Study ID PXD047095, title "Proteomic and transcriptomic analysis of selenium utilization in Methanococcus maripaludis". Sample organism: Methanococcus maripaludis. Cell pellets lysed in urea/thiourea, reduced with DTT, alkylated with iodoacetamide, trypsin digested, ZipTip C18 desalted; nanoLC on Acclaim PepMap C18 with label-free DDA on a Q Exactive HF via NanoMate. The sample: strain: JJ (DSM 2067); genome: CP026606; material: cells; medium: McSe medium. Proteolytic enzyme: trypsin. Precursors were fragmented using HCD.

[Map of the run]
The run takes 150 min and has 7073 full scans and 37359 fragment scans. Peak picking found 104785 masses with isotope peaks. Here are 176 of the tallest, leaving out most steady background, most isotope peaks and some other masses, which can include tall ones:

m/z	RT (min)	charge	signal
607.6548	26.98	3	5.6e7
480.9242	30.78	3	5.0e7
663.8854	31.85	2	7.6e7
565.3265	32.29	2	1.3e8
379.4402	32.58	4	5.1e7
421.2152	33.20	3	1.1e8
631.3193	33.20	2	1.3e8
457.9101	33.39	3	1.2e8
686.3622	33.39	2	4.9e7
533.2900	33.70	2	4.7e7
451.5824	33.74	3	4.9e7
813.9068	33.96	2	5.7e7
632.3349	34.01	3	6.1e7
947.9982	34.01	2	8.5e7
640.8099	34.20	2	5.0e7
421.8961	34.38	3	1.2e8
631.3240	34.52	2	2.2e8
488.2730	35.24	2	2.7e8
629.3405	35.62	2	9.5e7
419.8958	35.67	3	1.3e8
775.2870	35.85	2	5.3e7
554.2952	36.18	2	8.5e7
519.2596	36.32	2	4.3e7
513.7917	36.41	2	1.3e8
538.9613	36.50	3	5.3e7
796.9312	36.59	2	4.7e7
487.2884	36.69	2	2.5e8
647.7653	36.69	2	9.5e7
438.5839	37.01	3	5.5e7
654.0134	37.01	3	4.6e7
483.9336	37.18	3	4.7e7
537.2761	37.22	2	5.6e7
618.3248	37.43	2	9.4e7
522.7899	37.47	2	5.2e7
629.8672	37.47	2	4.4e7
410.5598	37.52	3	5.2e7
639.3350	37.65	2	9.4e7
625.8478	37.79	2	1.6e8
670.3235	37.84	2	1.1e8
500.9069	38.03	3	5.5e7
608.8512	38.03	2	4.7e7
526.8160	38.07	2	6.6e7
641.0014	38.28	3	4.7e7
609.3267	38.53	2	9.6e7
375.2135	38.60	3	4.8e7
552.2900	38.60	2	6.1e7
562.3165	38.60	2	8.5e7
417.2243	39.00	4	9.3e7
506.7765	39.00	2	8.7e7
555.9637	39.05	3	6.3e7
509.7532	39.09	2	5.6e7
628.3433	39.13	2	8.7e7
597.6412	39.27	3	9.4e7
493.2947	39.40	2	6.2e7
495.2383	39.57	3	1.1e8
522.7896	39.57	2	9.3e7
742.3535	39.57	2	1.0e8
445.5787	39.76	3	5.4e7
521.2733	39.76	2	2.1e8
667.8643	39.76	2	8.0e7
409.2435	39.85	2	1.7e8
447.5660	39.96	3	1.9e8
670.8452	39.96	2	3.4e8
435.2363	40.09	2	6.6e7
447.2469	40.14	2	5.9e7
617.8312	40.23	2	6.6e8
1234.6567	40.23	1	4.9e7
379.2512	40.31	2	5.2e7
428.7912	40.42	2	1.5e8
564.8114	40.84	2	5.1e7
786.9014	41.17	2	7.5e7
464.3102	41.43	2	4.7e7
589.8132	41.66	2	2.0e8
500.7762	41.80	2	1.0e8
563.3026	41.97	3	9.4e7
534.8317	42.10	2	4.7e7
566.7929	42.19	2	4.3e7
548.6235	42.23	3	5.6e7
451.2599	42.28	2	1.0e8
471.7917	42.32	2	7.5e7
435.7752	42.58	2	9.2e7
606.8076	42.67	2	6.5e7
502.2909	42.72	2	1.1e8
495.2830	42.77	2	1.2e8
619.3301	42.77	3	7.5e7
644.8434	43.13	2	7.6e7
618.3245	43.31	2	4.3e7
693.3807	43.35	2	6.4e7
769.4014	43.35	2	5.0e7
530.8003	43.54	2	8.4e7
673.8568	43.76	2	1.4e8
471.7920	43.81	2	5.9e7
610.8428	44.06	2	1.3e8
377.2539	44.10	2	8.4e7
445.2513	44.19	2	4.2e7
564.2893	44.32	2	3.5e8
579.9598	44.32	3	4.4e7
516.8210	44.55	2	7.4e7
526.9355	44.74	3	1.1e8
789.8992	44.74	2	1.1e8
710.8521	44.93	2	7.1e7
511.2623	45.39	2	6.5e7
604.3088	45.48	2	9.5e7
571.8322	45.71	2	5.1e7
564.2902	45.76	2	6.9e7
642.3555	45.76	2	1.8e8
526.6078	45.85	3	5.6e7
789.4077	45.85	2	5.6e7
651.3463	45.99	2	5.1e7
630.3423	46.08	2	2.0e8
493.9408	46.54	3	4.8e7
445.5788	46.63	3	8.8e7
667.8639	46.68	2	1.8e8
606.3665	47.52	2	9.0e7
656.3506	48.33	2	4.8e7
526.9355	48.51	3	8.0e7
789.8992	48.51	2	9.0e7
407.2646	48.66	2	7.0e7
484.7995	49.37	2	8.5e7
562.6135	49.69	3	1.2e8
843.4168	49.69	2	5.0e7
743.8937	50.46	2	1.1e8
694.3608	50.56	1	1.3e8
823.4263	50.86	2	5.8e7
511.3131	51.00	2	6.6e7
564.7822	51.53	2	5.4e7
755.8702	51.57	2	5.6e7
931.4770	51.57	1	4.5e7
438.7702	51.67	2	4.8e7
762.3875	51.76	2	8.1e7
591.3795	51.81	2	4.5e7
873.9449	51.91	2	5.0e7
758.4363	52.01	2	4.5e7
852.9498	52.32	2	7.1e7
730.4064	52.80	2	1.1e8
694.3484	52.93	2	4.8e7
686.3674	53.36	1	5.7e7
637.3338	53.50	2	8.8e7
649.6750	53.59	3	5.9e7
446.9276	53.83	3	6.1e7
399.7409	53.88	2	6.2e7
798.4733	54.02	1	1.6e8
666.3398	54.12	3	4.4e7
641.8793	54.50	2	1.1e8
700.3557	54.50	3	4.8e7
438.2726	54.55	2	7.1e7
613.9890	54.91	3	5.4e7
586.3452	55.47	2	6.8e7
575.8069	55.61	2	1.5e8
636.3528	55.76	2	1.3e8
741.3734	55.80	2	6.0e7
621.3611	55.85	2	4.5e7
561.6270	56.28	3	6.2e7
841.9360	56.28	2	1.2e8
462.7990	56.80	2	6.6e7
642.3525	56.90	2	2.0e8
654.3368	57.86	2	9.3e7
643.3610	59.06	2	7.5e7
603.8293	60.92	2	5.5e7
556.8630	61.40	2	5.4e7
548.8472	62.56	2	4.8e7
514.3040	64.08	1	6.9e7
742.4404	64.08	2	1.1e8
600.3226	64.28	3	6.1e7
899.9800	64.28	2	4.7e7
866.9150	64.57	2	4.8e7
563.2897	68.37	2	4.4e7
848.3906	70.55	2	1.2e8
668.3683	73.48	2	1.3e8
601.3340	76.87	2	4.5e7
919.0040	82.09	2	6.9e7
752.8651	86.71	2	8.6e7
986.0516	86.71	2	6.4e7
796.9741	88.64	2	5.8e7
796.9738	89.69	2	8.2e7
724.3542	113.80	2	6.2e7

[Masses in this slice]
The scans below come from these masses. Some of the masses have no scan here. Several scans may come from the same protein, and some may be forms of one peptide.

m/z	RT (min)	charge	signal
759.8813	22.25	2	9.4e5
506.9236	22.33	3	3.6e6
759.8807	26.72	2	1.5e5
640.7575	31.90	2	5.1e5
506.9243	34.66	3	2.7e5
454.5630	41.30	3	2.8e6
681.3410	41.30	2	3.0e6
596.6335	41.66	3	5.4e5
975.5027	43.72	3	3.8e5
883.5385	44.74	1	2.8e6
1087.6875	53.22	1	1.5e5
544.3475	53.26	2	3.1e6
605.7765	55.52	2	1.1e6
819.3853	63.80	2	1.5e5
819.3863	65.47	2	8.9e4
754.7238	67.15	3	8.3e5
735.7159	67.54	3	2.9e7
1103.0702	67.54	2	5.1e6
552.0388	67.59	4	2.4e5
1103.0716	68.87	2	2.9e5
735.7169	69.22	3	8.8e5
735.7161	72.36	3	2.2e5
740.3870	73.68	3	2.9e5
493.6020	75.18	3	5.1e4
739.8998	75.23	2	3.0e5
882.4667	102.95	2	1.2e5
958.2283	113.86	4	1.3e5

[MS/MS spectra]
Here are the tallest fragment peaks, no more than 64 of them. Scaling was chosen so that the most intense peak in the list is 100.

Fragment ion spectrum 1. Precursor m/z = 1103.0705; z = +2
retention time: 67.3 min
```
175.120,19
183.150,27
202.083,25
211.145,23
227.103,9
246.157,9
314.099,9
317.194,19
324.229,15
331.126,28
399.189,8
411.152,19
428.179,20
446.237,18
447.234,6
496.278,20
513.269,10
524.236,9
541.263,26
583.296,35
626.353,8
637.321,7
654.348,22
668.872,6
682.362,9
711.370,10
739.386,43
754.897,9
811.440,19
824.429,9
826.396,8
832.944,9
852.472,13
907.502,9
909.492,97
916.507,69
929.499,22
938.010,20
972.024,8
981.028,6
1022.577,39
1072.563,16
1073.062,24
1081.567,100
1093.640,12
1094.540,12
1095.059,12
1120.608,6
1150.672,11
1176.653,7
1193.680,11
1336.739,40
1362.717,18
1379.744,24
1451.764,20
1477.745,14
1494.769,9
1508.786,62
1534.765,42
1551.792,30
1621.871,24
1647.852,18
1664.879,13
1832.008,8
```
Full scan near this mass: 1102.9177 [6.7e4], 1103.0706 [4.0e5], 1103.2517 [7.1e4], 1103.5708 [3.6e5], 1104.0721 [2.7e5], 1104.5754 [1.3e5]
Annotated peaks: 175.120 is y1+; 183.150 is int PI-CO; 202.083 is b2+; 211.145 is int PI; 227.103 is int EP; 246.157 is y2+; 314.099 is b3-NH3+; 317.194 is y3+; 324.229 is int PIL; 331.126 is b3+; 411.152 is b4-NH3+; 428.179 is b4+; 446.237 is y4+; 496.278 is int PILGD; 513.269 is a5+; 524.236 is b5-NH3+; 541.263 is b5+; 583.296 is y5+; 626.353 is a6+; 637.321 is b6-NH3+; 654.348 is b6+; 682.362 is y6+; 711.370 is b7+; 739.386 is y7+; 824.429 is y16-NH3++; 826.396 is b8+; 832.944 is y16++; 852.472 is y8+; 909.492 is y9+; 929.499 is y18-NH3++; 938.010 is y18++; 1022.577 is y10+; 1176.653 is y11-NH3+; 1193.680 is y11+; 1362.717 is y13-NH3+; 1379.744 is y13+; 1477.745 is y14-NH3+; 1494.769 is y14+; 1534.765 is y15-NH3+; 1551.792 is y15+; 1647.852 is y16-NH3+; 1664.879 is y16+
Top candidate: SNEPILGDGEK[Carbamyl]IGLGVHEAAR, probability 90%

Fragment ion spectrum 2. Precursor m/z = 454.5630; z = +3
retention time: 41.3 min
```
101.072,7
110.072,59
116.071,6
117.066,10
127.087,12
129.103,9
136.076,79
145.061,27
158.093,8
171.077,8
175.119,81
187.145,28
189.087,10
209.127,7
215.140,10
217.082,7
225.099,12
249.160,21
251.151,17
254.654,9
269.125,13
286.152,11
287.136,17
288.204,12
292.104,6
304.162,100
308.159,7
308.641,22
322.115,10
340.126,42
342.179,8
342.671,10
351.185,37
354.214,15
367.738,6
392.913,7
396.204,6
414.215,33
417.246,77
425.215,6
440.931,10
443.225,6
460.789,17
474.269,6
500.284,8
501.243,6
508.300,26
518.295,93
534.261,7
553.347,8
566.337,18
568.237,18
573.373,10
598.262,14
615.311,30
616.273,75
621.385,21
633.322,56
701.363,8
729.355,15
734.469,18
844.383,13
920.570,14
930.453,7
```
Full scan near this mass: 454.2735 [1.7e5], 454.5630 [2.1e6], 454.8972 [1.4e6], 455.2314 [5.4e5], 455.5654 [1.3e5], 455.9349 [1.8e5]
Annotated peaks: 110.072 is imm(H); 136.076 is imm(Y); 158.093 is y1-NH3+; 175.119 is y1+; 187.145 is int TI-CO; 189.087 is int DT-CO; 209.127 is y3++; 215.140 is int TI; 217.082 is int DT; 225.099 is int HS; 249.160 is a2+; 251.151 is int LH; 286.152 is y2-H2O+; 287.136 is y2-NH3+; 304.162 is y2+; 308.159 is y5-H2O++; 308.641 is b5++; 322.115 is int HSD-H2O; 340.126 is int HSD; 396.204 is b3-H2O+; 414.215 is b3+; 417.246 is y3+; 500.284 is y4-H2O+; 501.243 is b4+; 518.295 is y4+; 534.261 is y9-H2O++; 598.262 is b5-H2O+; 615.311 is y5-H2O+; 616.273 is b5+; 633.322 is y5+; 701.363 is a6+; 729.355 is b6+; 844.383 is b7+; 930.453 is y8-H2O+
Top candidate: YLHSDIDTIER, probability 99%

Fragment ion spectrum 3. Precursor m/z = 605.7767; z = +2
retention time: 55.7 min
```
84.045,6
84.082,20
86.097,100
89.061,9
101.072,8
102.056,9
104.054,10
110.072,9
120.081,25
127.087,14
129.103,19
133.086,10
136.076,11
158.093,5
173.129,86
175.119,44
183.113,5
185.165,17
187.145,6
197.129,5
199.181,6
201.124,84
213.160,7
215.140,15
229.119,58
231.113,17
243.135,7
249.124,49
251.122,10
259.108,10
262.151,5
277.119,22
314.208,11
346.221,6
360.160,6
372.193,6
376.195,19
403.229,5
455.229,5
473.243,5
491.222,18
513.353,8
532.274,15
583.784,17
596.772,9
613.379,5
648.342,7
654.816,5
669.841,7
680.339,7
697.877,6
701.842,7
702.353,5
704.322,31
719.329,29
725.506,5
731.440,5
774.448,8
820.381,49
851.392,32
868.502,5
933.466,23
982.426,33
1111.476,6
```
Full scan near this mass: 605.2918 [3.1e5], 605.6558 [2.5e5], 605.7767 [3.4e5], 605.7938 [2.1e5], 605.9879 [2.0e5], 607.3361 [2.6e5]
Annotated peaks: 84.045 is imm(E-H2O); 86.097 is imm(L/I); 102.056 is imm(E); 104.054 is imm(M); 120.081 is imm(F); 158.093 is y1-NH3+; 175.119 is y1+; 201.124 is a2+; 215.140 is int EI-CO; 229.119 is b2+; 243.135 is int EI; 360.160 is b3+; 403.229 is y3+; 532.274 is y4+; 596.772 is prec-H2O++; 704.322 is y6+; 851.392 is y7+; 982.426 is y8+; 1111.476 is y9+
Top candidate: VEMFGDEIDR, probability 99%

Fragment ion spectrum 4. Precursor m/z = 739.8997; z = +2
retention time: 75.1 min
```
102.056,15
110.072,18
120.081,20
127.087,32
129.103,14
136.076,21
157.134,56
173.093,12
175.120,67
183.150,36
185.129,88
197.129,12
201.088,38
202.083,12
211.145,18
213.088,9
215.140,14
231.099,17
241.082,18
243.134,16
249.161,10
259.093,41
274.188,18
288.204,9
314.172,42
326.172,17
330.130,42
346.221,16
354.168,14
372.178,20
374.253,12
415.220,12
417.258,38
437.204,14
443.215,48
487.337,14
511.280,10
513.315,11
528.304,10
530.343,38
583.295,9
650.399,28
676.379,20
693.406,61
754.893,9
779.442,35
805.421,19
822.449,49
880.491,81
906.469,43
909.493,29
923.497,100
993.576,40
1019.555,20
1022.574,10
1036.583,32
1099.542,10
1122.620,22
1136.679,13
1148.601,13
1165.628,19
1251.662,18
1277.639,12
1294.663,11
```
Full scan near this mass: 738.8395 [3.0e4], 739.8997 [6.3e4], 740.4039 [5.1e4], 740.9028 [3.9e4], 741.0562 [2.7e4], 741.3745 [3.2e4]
Annotated peaks: 102.056 is imm(E); 136.076 is imm(Y); 157.134 is a2+; 173.093 is int AE-CO; 175.120 is y1+; 185.129 is b2+; 197.129 is int LT-H2O; 201.088 is int AE; 213.088 is int TE-H2O; 215.140 is int LT; 231.099 is int TE; 241.082 is int EE-H2O; 243.134 is int EL; 259.093 is int EE; 314.172 is b3+; 330.130 is int AEE; 346.221 is y2+; 354.168 is int EEL-H2O; 372.178 is int EEL; 415.220 is a4+; 417.258 is y3+; 443.215 is b4+; 513.315 is y4-NH3+; 530.343 is y4+; 676.379 is y5-NH3+; 693.406 is y5+; 805.421 is y6-NH3+; 822.449 is y6+; 906.469 is y7-NH3+; 923.497 is y7+; 1019.555 is y8-NH3+; 1036.583 is y8+; 1148.601 is y9-NH3+; 1165.628 is y9+; 1277.639 is y10-NH3+; 1294.663 is y10+
Top candidate: LAEELTEYLAK[Carbamyl]R, probability 90%

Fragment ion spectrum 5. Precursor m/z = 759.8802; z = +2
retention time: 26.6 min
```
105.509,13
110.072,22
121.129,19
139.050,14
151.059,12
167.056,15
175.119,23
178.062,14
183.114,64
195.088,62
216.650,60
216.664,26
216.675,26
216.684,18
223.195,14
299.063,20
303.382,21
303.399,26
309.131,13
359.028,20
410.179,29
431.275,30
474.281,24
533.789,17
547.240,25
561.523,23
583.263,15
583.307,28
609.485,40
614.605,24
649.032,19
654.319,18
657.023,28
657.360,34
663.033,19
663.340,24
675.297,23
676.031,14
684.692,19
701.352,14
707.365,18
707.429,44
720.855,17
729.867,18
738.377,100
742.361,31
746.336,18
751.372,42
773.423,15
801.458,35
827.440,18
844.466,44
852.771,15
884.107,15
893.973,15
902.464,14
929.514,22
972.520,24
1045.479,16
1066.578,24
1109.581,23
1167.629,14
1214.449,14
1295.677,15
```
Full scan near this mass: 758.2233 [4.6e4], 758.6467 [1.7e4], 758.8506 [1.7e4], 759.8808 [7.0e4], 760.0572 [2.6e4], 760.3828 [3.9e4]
Annotated peaks: 110.072 is imm(H); 175.119 is y1+; 195.088 is b2+; 309.131 is b3+; 410.179 is b4+; 474.281 is y4+; 547.240 is b5+; 675.297 is b6+; 746.336 is b7+; 751.372 is prec-NH3++; 773.423 is y7+; 827.440 is y8-NH3+; 844.466 is y8+; 972.520 is y9+; 1045.479 is b10+; 1109.581 is y10+
Top candidate: GHNTHQAAIDAK[Carbamyl]GR, probability 85%

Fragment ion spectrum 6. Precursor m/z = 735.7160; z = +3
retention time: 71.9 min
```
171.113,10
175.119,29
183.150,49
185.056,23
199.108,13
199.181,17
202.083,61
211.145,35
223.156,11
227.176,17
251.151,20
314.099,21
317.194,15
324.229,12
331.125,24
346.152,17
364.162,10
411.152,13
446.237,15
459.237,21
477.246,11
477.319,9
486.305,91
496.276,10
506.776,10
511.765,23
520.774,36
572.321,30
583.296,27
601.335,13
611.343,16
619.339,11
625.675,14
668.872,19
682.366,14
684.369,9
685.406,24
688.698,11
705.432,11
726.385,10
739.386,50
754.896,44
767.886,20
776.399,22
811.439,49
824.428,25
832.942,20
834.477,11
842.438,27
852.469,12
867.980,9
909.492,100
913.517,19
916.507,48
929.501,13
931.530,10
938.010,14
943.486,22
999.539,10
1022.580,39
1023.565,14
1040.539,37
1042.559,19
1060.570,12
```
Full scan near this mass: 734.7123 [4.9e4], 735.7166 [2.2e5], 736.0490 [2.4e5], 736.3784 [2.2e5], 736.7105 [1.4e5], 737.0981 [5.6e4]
Annotated peaks: no ion series assigned
Top candidate: no reliable match

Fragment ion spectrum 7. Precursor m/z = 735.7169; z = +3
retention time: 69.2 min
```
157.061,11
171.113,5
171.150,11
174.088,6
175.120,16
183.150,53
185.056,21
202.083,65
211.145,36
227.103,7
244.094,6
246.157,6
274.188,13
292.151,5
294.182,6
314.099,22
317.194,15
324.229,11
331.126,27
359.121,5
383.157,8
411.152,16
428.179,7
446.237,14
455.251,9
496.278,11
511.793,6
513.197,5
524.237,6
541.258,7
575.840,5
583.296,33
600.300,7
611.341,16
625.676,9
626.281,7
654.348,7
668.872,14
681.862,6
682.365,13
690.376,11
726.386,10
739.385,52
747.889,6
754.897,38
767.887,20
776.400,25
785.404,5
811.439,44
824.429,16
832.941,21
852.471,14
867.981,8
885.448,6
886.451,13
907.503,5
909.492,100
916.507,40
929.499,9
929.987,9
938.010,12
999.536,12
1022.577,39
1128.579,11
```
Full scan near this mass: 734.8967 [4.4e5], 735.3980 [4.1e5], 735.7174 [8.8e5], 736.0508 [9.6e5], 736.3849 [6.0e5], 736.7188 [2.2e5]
Same neutral mass as scan 1, at another charge, but 2 min later. Recurring here: that scan's y5+, y6+, y7+, y8+, y9+, y10+, y16++ and y18++.
Annotated peaks: 171.113 is int LG; 174.088 is a2+; 175.120 is y1+; 183.150 is int PI-CO; 185.056 is b2-NH3+; 202.083 is b2+; 211.145 is int PI; 227.103 is int EP; 244.094 is int NE; 246.157 is y2+; 292.151 is y5++; 314.099 is b3-NH3+; 317.194 is y3+; 324.229 is int PIL; 331.126 is b3+; 359.121 is int GDGE; 411.152 is b4-NH3+; 428.179 is b4+; 446.237 is y4+; 455.251 is y9++; 496.278 is int PILGD; 511.793 is y10++; 524.237 is b5-NH3+; 541.258 is b5+; 583.296 is y5+; 625.676 is y18+++; 654.348 is b6+; 681.862 is y13-NH3++; 682.365 is y6+; 690.376 is y13++; 739.385 is y7+; 747.889 is y14++; 767.887 is y15-NH3++; 776.400 is y15++; 824.429 is y16-NH3++; 832.941 is y16++; 852.471 is y8+; 909.492 is y9+; 929.499 is y18-NH3++; 938.010 is y18++; 1022.577 is y10+
Top candidate: SNEPILGDGEK[Carbamyl]IGLGVHEAAR, probability 60%

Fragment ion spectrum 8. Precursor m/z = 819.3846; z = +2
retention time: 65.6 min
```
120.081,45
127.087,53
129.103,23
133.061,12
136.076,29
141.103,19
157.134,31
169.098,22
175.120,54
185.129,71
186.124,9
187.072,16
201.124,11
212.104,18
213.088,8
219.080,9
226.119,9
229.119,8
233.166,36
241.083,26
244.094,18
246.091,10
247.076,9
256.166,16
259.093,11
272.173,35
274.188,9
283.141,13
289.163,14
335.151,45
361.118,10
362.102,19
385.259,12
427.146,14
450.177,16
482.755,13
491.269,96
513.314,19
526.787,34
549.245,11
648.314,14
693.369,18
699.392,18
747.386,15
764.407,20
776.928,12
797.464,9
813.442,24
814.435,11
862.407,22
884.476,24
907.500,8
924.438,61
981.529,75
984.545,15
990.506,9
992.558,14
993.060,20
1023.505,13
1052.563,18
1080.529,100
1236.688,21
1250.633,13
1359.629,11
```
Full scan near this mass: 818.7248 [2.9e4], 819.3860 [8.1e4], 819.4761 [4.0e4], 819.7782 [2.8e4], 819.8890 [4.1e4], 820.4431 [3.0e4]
Annotated peaks: 136.076 is imm(Y); 175.120 is y1+; 241.083 is b2-H2O+; 259.093 is b2+; 289.163 is y3+; 427.146 is b4-H2O+; 693.369 is y7+; 747.386 is y8-NH3+; 764.407 is y8+; 924.438 is y9+; 1023.505 is y10+; 1080.529 is y11+; 1250.633 is y13+
Top candidate: EEEGIGVC[Carbamidomethyl]AGAYLGGR, probability 99%

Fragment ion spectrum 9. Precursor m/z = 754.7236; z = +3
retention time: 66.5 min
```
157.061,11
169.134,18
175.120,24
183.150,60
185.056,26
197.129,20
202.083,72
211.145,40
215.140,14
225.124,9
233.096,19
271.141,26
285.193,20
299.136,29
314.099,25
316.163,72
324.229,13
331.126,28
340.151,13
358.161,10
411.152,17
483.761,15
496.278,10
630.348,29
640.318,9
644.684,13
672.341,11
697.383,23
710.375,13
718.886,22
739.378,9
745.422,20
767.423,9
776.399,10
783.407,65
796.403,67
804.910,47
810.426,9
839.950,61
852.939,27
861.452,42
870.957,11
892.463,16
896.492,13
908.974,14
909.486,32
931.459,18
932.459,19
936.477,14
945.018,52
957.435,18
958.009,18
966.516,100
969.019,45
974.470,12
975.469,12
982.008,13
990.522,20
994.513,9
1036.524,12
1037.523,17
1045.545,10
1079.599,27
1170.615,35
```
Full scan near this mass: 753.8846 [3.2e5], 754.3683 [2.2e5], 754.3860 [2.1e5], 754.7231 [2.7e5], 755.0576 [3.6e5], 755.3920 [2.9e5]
Compared with scan 1, this peptide measures about 57.02 Da heavier. Shared peaks include scan 1's b2+, b3+, y1+, y7+ and y9+. Shifted by that mass, divided by the ion's charge: that scan's y16++ to 861.452, y18++ to 966.516.
Annotated peaks: 175.120 is y1+; 185.056 is b2-NH3+; 202.083 is b2+; 314.099 is b3-NH3+; 324.229 is int PIL; 331.126 is b3+; 411.152 is b4-NH3+; 496.278 is int PILGD; 644.684 is y18+++; 710.375 is y13-NH3++; 718.886 is y13++; 739.378 is y7+; 776.399 is y14++; 796.403 is y15-NH3++; 804.910 is y15++; 852.939 is y16-NH3++; 861.452 is y16++; 892.463 is y9-NH3+; 908.974 is b17++; 909.486 is y9+; 958.009 is y18-NH3++; 966.516 is y18++
Top candidate: SNEPILGDGEK[Succinyl]IGLGVHEAAR, probability 80%

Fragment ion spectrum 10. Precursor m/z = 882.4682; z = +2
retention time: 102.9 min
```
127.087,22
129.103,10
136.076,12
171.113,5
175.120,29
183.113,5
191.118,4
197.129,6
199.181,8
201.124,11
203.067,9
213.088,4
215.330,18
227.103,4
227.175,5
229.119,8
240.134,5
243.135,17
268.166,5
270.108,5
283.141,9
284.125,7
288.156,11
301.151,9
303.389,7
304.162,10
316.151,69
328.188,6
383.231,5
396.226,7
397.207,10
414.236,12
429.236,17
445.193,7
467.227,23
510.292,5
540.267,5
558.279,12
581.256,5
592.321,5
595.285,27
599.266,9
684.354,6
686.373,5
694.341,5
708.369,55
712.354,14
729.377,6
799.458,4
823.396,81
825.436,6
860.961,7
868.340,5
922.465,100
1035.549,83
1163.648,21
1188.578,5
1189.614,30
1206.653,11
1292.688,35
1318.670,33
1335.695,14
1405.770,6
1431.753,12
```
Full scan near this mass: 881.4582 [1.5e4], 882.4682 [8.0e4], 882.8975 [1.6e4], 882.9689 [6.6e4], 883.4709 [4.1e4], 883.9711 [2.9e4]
Annotated peaks: 136.076 is imm(Y); 175.120 is y1+; 199.181 is int II-CO; 201.124 is int DI-CO; 203.067 is b2+; 227.175 is int II; 229.119 is int DI; 243.135 is int IE; 283.141 is int EK[Carbamyl]-H2O; 288.156 is a3+; 301.151 is int EK[Carbamyl]; 304.162 is y2+; 316.151 is b3+; 328.188 is int LVD; 396.226 is int IEK[Carbamyl]-H2O; 414.236 is int IEK[Carbamyl]; 429.236 is b4+; 467.227 is y3+; 540.267 is b5-H2O+; 558.279 is b5+; 595.285 is y4+; 708.369 is y5+; 712.354 is b6-NH3+; 729.377 is b6+; 823.396 is y6+; 825.436 is b7-NH3+; 922.465 is y7+; 1035.549 is y8+; 1189.614 is y9-NH3+; 1206.653 is y9+; 1318.670 is y10-NH3+; 1335.695 is y10+; 1431.753 is y11-NH3+
Top candidate: SDIIEK[Carbamyl]LVDIQYER, probability 90%

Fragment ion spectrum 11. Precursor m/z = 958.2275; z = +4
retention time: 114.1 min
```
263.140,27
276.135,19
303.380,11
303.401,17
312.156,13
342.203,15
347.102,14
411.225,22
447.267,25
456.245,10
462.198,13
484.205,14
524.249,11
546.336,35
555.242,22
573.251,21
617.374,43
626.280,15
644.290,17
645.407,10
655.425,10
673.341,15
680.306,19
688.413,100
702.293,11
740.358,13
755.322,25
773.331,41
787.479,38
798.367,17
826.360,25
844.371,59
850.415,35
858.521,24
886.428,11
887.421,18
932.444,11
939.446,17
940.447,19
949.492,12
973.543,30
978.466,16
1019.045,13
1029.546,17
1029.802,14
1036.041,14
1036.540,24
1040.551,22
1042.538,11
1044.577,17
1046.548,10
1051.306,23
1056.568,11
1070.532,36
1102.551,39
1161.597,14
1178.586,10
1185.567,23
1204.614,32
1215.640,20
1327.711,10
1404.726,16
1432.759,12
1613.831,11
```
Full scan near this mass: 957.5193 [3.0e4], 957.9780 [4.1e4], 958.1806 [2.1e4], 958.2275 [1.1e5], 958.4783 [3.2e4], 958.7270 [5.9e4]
Annotated peaks: no ion series assigned
Top candidate: unknown

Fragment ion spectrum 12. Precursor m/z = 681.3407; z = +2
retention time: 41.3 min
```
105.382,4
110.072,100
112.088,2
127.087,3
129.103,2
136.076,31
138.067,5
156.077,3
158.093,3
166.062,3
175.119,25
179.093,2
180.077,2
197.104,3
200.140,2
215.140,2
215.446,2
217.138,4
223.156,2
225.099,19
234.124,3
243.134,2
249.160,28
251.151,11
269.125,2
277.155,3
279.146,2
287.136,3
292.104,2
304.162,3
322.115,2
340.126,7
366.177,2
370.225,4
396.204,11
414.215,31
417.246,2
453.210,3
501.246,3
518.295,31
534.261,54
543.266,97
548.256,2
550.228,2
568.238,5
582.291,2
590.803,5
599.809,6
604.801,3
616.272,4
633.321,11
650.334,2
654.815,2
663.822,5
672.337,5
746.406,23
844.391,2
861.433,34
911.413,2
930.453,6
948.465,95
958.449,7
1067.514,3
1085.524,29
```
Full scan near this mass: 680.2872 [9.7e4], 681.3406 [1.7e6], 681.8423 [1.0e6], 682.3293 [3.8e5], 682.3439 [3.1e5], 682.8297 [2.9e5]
Same neutral mass as scan 2, in a different charge state and at about the same time. The peaks in common include that scan's b4+, b5+, b7+, y1+, y2+, y3+, y4+ and y5+.
Annotated peaks: 110.072 is imm(H); 112.088 is imm(R-NH3); 136.076 is imm(Y); 158.093 is y1-NH3+; 175.119 is y1+; 197.104 is int HS-CO; 215.140 is int TI; 223.156 is int LH-CO; 225.099 is int HS; 243.134 is int IE; 249.160 is a2+; 251.151 is int LH; 277.155 is b2+; 287.136 is y2-NH3+; 304.162 is y2+; 322.115 is int HSD-H2O; 340.126 is int HSD; 396.204 is b3-H2O+; 414.215 is b3+; 417.246 is y3+; 453.210 is int LHSD; 501.246 is b4+; 518.295 is y4+; 534.261 is y9-H2O++; 543.266 is y9++; 590.803 is y10-H2O++; 599.809 is y10++; 616.272 is b5+; 633.321 is y5+; 672.337 is prec-H2O++; 746.406 is y6+; 844.391 is b7+; 861.433 is y7+; 930.453 is y8-H2O+; 948.465 is y8+; 1067.514 is y9-H2O+; 1085.524 is y9+
Top candidate: YLHSDIDTIER, probability 99%

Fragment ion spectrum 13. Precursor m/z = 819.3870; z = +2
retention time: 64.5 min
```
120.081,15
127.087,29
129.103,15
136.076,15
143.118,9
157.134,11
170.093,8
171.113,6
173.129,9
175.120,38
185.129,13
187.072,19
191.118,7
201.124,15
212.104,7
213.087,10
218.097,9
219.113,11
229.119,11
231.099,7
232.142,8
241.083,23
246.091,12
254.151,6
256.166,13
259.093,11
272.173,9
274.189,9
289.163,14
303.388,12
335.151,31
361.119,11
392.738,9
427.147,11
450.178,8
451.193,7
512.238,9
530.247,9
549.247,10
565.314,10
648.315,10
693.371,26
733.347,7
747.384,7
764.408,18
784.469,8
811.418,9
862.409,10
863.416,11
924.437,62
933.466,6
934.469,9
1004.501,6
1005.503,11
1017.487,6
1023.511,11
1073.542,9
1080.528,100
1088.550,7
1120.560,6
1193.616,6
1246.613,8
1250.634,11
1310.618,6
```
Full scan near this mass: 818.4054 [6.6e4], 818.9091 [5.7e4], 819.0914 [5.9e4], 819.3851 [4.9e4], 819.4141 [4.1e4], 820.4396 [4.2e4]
The same precursor as scan 8. The peaks in common include that scan's y1+, y3+, y7+, y8+, y9+, y10+, y11+ and y13+.
Annotated peaks: 136.076 is imm(Y); 143.118 is int GI-CO; 171.113 is int GI; 175.120 is y1+; 187.072 is int EG; 231.099 is a2+; 232.142 is y2+; 241.083 is b2-H2O+; 259.093 is b2+; 289.163 is y3+; 427.147 is b4-H2O+; 565.314 is y5+; 693.371 is y7+; 747.384 is y8-NH3+; 764.408 is y8+; 924.437 is y9+; 1023.511 is y10+; 1080.528 is y11+; 1193.616 is y12+; 1250.634 is y13+
Top candidate: EEEGIGVC[Carbamidomethyl]AGAYLGGR, probability 99%

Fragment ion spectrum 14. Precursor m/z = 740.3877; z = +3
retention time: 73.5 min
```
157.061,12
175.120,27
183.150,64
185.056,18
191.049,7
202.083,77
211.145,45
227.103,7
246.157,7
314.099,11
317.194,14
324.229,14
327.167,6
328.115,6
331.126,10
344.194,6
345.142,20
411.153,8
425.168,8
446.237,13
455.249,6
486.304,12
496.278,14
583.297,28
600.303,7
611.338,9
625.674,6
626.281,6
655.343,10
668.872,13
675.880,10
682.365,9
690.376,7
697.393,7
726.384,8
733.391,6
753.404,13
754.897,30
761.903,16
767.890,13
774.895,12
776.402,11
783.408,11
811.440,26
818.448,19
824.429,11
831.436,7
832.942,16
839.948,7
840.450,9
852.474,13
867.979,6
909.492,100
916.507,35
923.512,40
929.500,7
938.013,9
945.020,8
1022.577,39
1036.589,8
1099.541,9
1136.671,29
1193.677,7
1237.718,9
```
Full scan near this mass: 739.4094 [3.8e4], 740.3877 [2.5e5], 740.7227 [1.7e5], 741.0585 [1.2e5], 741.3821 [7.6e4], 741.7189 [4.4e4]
Annotated peaks: 175.120 is y1+; 183.150 is int PI-CO; 185.056 is b2-NH3+; 202.083 is b2+; 211.145 is int PI; 246.157 is y2+; 317.194 is y3+; 324.229 is int PIL; 446.237 is y4+; 455.249 is y9++; 496.278 is int PILGD; 583.297 is y5+; 611.338 is y18+++; 668.872 is y13++; 682.365 is y6+; 726.384 is y14++; 754.897 is y15++; 811.440 is y16++; 852.474 is y8+; 867.979 is y17++; 909.492 is y9+; 916.507 is y18++; 1022.577 is y10+
Top candidate: SNE[Carbamidomethyl]PILGDGEKIGLGVHEAAR, probability 25%; alternatively SNEPILGDGE[Carbamidomethyl]KIGLGVHEAAR, probability 15%; alternatively SNEPILGDGEK[Carbamidomethyl]IGLGVHEAAR, probability 10%; alternatively SNEPILGD[Carbamidomethyl]GEKIGLGVHEAAR, probability 10%

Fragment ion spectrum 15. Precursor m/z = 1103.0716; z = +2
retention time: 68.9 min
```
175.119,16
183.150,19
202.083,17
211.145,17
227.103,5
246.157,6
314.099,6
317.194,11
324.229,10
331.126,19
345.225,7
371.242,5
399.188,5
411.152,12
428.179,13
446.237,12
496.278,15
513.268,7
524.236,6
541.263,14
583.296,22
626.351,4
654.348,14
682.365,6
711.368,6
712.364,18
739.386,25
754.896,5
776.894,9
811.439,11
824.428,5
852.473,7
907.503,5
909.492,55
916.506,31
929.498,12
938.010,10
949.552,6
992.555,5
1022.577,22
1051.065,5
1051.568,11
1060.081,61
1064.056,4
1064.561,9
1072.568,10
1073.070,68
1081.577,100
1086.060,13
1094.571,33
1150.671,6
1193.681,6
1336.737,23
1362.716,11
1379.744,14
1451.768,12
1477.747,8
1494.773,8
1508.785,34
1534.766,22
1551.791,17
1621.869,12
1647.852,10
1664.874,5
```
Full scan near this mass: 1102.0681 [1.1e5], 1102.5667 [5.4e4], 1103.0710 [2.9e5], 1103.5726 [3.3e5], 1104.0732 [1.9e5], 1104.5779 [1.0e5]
The same precursor as scan 1, but 2 min later. Shared peaks include that scan's y9+, y10+, y11+, y13+, y14+, y15+, y16+ and y18++.
Annotated peaks: 175.119 is y1+; 183.150 is int PI-CO; 202.083 is b2+; 211.145 is int PI; 227.103 is int EP; 246.157 is y2+; 314.099 is b3-NH3+; 317.194 is y3+; 324.229 is int PIL; 331.126 is b3+; 411.152 is b4-NH3+; 428.179 is b4+; 446.237 is y4+; 496.278 is int PILGD; 513.268 is a5+; 524.236 is b5-NH3+; 541.263 is b5+; 583.296 is y5+; 626.351 is a6+; 654.348 is b6+; 682.365 is y6+; 711.368 is b7+; 739.386 is y7+; 824.428 is y16-NH3++; 852.473 is y8+; 909.492 is y9+; 929.498 is y18-NH3++; 938.010 is y18++; 1022.577 is y10+; 1193.681 is y11+; 1362.716 is y13-NH3+; 1379.744 is y13+; 1477.747 is y14-NH3+; 1494.773 is y14+; 1534.766 is y15-NH3+; 1551.791 is y15+; 1647.852 is y16-NH3+; 1664.874 is y16+
Top candidate: SNEPILGDGEK[Carbamyl]IGLGVHEAAR, probability 90%

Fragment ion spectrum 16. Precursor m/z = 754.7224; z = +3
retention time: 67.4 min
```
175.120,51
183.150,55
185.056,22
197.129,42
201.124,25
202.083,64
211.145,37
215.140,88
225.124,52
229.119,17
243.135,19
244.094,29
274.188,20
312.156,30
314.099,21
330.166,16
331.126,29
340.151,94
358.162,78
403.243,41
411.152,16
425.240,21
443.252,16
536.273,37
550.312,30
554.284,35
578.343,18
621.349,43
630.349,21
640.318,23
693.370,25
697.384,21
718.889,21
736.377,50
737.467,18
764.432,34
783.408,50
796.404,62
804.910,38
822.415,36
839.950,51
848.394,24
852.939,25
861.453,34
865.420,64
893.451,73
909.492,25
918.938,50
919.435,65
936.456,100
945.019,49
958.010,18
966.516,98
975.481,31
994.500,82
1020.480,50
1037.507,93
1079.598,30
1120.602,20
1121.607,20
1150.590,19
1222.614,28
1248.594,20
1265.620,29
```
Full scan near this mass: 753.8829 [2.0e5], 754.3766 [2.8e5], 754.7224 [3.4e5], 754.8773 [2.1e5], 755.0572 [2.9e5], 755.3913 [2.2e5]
Annotated peaks: 175.120 is y1+; 185.056 is b2-NH3+; 202.083 is b2+; 314.099 is b3-NH3+; 331.126 is b3+; 411.152 is b4-NH3+; 804.910 is y15++; 852.939 is y16-NH3++; 861.453 is y16++; 909.492 is y9+; 958.010 is y18-NH3++; 966.516 is y18++
Top candidate: SNEPILGDGEK[Succinyl]IGLGVHEAAR, probability 35%

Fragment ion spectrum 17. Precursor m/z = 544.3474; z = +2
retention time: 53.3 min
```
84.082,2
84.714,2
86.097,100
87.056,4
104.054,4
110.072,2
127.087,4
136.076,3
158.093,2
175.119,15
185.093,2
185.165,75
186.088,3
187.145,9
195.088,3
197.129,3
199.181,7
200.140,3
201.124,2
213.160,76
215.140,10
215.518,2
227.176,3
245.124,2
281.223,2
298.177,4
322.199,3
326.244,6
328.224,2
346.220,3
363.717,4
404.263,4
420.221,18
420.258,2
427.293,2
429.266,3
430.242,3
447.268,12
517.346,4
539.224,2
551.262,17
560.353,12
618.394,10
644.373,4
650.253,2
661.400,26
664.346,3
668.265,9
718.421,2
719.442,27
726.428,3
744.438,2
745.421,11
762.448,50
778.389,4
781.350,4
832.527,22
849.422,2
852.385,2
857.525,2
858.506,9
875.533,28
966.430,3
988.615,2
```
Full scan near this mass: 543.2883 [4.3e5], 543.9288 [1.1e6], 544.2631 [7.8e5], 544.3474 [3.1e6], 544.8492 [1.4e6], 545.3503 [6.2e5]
Annotated peaks: 86.097 is imm(L/I); 158.093 is y1-NH3+; 175.119 is y1+; 185.165 is a2+; 187.145 is int IT-CO; 197.129 is int IT-H2O; 199.181 is int LI-CO; 213.160 is b2+; 215.140 is int IT; 227.176 is int LI; 322.199 is y5-H2O++; 326.244 is b3+; 328.224 is int LIT; 346.220 is y2+; 427.293 is b4+; 429.266 is y7-H2O++; 430.242 is y3-NH3+; 447.268 is y3+; 560.353 is y4+; 644.373 is y5-NH3+; 661.400 is y5+; 744.438 is y6-H2O+; 745.421 is y6-NH3+; 762.448 is y6+; 857.525 is y7-H2O+; 858.506 is y7-NH3+; 875.533 is y7+; 988.615 is y8+
Top candidate: VLITTLTK[Carbamyl]R, probability 90%

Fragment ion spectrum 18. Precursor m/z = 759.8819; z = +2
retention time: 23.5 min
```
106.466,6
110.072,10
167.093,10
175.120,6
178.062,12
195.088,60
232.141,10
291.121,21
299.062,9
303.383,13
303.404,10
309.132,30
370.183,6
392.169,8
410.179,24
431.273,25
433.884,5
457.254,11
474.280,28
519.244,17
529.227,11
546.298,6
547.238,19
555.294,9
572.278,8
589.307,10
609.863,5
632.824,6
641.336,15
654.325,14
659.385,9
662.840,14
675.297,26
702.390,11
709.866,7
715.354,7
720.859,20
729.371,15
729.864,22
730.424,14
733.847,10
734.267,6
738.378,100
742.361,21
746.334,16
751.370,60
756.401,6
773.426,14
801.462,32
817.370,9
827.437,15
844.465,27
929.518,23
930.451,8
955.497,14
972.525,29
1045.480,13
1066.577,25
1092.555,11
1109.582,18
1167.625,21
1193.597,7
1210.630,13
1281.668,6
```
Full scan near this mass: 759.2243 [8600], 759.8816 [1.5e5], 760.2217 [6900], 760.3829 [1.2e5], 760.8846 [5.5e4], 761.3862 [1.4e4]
The same precursor as scan 5, but 3 min earlier. Shared peaks include scan 5's b7+, b10+, y1+, y4+, y7+, y8+, y9+ and y10+.
Annotated peaks: 110.072 is imm(H); 167.093 is a2+; 175.120 is y1+; 195.088 is b2+; 232.141 is y2+; 291.121 is b3-H2O+; 309.132 is b3+; 392.169 is b4-H2O+; 410.179 is b4+; 457.254 is y4-NH3+; 474.280 is y4+; 519.244 is a5+; 529.227 is b5-H2O+; 547.238 is b5+; 555.294 is y10++; 572.278 is y5-NH3+; 589.307 is y5+; 654.325 is y12-NH3++; 662.840 is y12++; 675.297 is b6+; 702.390 is y6+; 746.334 is b7+; 751.370 is prec-NH3++; 756.401 is y7-NH3+; 773.426 is y7+; 817.370 is b8+; 827.437 is y8-NH3+; 844.465 is y8+; 930.451 is b9+; 955.497 is y9-NH3+; 972.525 is y9+; 1045.480 is b10+; 1092.555 is y10-NH3+; 1109.582 is y10+; 1193.597 is y11-NH3+; 1210.630 is y11+
Top candidate: GHNTHQAAIDAK[Carbamyl]GR, probability 80%

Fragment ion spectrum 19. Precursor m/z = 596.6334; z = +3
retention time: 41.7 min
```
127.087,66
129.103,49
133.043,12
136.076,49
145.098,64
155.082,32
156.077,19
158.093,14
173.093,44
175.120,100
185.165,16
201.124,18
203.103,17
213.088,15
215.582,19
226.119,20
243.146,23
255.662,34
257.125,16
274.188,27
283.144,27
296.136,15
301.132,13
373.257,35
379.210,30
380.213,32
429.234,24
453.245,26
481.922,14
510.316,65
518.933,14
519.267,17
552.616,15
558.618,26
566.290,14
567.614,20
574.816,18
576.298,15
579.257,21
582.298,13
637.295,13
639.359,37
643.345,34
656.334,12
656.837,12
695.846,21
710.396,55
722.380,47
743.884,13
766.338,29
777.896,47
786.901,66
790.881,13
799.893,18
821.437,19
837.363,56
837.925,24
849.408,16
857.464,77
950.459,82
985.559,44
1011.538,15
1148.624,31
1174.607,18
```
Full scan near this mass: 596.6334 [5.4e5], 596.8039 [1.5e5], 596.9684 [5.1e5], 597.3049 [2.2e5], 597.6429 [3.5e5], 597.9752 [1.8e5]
Annotated peaks: no ion series assigned
Top candidate: unassigned

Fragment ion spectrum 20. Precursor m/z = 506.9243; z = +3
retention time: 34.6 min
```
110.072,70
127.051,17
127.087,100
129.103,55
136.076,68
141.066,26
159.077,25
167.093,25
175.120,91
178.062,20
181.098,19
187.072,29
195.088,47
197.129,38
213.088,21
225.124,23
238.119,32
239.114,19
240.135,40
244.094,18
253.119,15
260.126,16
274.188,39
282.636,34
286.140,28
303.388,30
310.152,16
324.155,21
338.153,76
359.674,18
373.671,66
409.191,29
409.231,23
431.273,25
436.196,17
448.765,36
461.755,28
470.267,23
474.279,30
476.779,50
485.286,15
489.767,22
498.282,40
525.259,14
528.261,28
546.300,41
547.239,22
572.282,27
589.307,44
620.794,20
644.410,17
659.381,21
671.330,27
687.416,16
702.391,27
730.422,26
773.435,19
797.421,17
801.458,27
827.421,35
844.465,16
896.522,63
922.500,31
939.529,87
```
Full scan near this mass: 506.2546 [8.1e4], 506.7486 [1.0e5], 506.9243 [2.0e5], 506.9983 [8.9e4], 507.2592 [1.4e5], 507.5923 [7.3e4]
The same neutral mass as scan 5, in a different charge state, but 8 min later. Shared peaks include that scan's b2+, b5+, y1+, y4+, y7+ and y8+.
Annotated peaks: 110.072 is imm(H); 167.093 is a2+; 175.120 is y1+; 195.088 is b2+; 338.153 is b6++; 373.671 is b7++; 409.191 is b8++; 474.279 is y4+; 547.239 is b5+; 572.282 is y5-NH3+; 589.307 is y5+; 702.391 is y6+; 773.435 is y7+; 844.465 is y8+
Top candidate: GHNTHQAAIDAK[Carbamyl]GR, probability 85%

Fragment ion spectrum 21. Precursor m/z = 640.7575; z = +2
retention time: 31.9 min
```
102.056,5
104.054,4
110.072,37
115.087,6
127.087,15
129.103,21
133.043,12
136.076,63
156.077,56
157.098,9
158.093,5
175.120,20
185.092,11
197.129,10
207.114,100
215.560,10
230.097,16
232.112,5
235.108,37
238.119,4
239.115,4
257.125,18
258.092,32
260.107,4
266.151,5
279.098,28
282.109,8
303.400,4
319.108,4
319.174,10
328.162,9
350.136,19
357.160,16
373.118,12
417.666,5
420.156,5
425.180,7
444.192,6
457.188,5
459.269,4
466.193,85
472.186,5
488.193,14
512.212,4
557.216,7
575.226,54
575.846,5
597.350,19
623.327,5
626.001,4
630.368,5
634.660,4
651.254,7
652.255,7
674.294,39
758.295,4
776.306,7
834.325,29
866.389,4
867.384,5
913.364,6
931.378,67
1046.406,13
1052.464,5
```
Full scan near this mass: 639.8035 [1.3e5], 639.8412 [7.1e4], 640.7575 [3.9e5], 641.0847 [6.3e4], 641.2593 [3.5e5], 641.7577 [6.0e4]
Annotated peaks: 110.072 is imm(H); 133.043 is imm(C(cam)); 136.076 is imm(Y); 156.077 is y1+; 207.114 is a2+; 230.097 is int PC[Carbamidomethyl]-CO; 232.112 is int C[Carbamidomethyl]V-CO; 235.108 is b2+; 239.115 is y2-H2O+; 257.125 is y2+; 258.092 is int PC[Carbamidomethyl]; 260.107 is int C[Carbamidomethyl]V; 279.098 is int YD; 319.108 is int SC[Carbamidomethyl]A; 328.162 is y3+; 350.136 is b3+; 357.160 is int PC[Carbamidomethyl]V; 373.118 is int DPC[Carbamidomethyl]; 417.666 is y7++; 420.156 is int SC[Carbamidomethyl]AT; 444.192 is int PC[Carbamidomethyl]VS; 457.188 is y8-H2O++; 466.193 is y8++; 472.186 is int DPC[Carbamidomethyl]V; 488.193 is y4+; 557.216 is y5-H2O+; 575.226 is y5+; 674.294 is y6+; 834.325 is y7+; 913.364 is y8-H2O+; 931.378 is y8+; 1046.406 is y9+
Top candidate: AYDPC[Carbamidomethyl]VSC[Carbamidomethyl]ATH, probability 99%

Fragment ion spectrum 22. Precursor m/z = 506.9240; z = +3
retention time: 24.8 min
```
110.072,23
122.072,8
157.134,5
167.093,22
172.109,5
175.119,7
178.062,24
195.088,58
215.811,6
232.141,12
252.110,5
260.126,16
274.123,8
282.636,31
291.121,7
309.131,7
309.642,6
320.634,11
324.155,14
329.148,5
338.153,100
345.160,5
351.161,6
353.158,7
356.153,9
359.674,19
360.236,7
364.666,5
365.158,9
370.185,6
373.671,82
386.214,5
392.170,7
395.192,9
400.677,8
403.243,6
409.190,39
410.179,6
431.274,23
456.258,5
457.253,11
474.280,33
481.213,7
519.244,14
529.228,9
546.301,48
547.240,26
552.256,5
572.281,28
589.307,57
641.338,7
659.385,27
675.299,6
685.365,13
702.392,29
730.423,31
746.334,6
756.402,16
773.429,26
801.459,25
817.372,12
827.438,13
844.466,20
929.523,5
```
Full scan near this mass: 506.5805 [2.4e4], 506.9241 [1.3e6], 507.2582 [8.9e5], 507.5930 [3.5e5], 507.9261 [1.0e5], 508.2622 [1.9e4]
Same precursor as scan 20, but 10 min earlier. The peaks in common include that scan's b7++, b8++, y1+, y4+, y5+, y6+, y7+ and y8+.
Annotated peaks: 110.072 is imm(H); 167.093 is a2+; 175.119 is y1+; 195.088 is b2+; 232.141 is y2+; 252.110 is int HN; 274.123 is b5++; 291.121 is b3-H2O+; 309.131 is b3+; 329.148 is b6-H2O++; 338.153 is b6++; 353.158 is int HNT; 364.666 is b7-H2O++; 365.158 is b7-NH3++; 373.671 is b7++; 386.214 is y3-NH3+; 392.170 is b4-H2O+; 400.677 is b8-NH3++; 403.243 is y3+; 409.190 is b8++; 410.179 is b4+; 457.253 is y4-NH3+; 474.280 is y4+; 481.213 is int NTHQ; 519.244 is a5+; 529.228 is b5-H2O+; 547.240 is b5+; 572.281 is y5-NH3+; 589.307 is y5+; 675.299 is b6+; 685.365 is y6-NH3+; 702.392 is y6+; 746.334 is b7+; 756.402 is y7-NH3+; 773.429 is y7+; 817.372 is b8+; 827.438 is y8-NH3+; 844.466 is y8+
Top candidate: GHNTHQAAIDAK[Carbamyl]GR, probability 90%

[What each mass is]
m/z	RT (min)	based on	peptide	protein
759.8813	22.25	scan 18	GHNTHQAAIDAK[Carbamyl]GR (uncertain)	frcA, if the peptide is right
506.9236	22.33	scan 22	GHNTHQAAIDAK[Carbamyl]GR	frcA
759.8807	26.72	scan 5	GHNTHQAAIDAK[Carbamyl]GR	frcA
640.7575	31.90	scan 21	AYDPC[Carbamidomethyl]VSC[Carbamidomethyl]ATH	frcA
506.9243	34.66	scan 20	GHNTHQAAIDAK[Carbamyl]GR	frcA
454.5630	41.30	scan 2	YLHSDIDTIER	uvrB
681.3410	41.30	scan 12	YLHSDIDTIER	uvrB
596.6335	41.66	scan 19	unassigned	-
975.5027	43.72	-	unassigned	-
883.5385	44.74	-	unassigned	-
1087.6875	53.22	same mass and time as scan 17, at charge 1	VLITTLTK[Carbamyl]R	uvrB
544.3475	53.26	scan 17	VLITTLTK[Carbamyl]R	uvrB
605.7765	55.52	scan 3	VEMFGDEIDR	uvrB
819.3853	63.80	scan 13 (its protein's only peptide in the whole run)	EEEGIGVC[Carbamidomethyl]AGAYLGGR	comD (rests on one peptide)
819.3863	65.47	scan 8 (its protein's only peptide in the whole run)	EEEGIGVC[Carbamidomethyl]AGAYLGGR	comD (rests on one peptide)
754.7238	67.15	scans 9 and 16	SNEPILGDGEK[Succinyl]IGLGVHEAAR (uncertain)	frcA, if the peptide is right
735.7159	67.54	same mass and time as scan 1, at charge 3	SNEPILGDGEK[Carbamyl]IGLGVHEAAR	frcA
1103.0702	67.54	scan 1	SNEPILGDGEK[Carbamyl]IGLGVHEAAR	frcA
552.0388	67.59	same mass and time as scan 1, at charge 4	SNEPILGDGEK[Carbamyl]IGLGVHEAAR	frcA
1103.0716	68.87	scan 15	SNEPILGDGEK[Carbamyl]IGLGVHEAAR	frcA
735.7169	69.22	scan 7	SNEPILGDGEK[Carbamyl]IGLGVHEAAR (uncertain)	frcA, if the peptide is right
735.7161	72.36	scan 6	unassigned	-
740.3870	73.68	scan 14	SNE[Carbamidomethyl]PILGDGEKIGLGVHEAAR (only a guess)	frcA, if the peptide is right
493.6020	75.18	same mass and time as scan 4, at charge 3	LAEELTEYLAK[Carbamyl]R	uvrB
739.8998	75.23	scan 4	LAEELTEYLAK[Carbamyl]R	uvrB
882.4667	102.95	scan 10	SDIIEK[Carbamyl]LVDIQYER	uvrB
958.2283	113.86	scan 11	unassigned	-

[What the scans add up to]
- Scans 1, 5, 15, 20, 21 and 22: 3 peptides of Coenzyme F420 hydrogenase subunit alpha (frcA, A0A2L1C9N8). These scans cover residues 314-348 and 383-393 of its 410 residues. Scans 7, 9, 14, 16 and 18 may belong here too.
- Scans 2, 3, 4, 10, 12 and 17: 5 peptides of UvrABC system protein B (uvrB, Q6LZA2). These scans cover residues 173-186, 216-225, 446-466 and 472-482 of its 646 residues.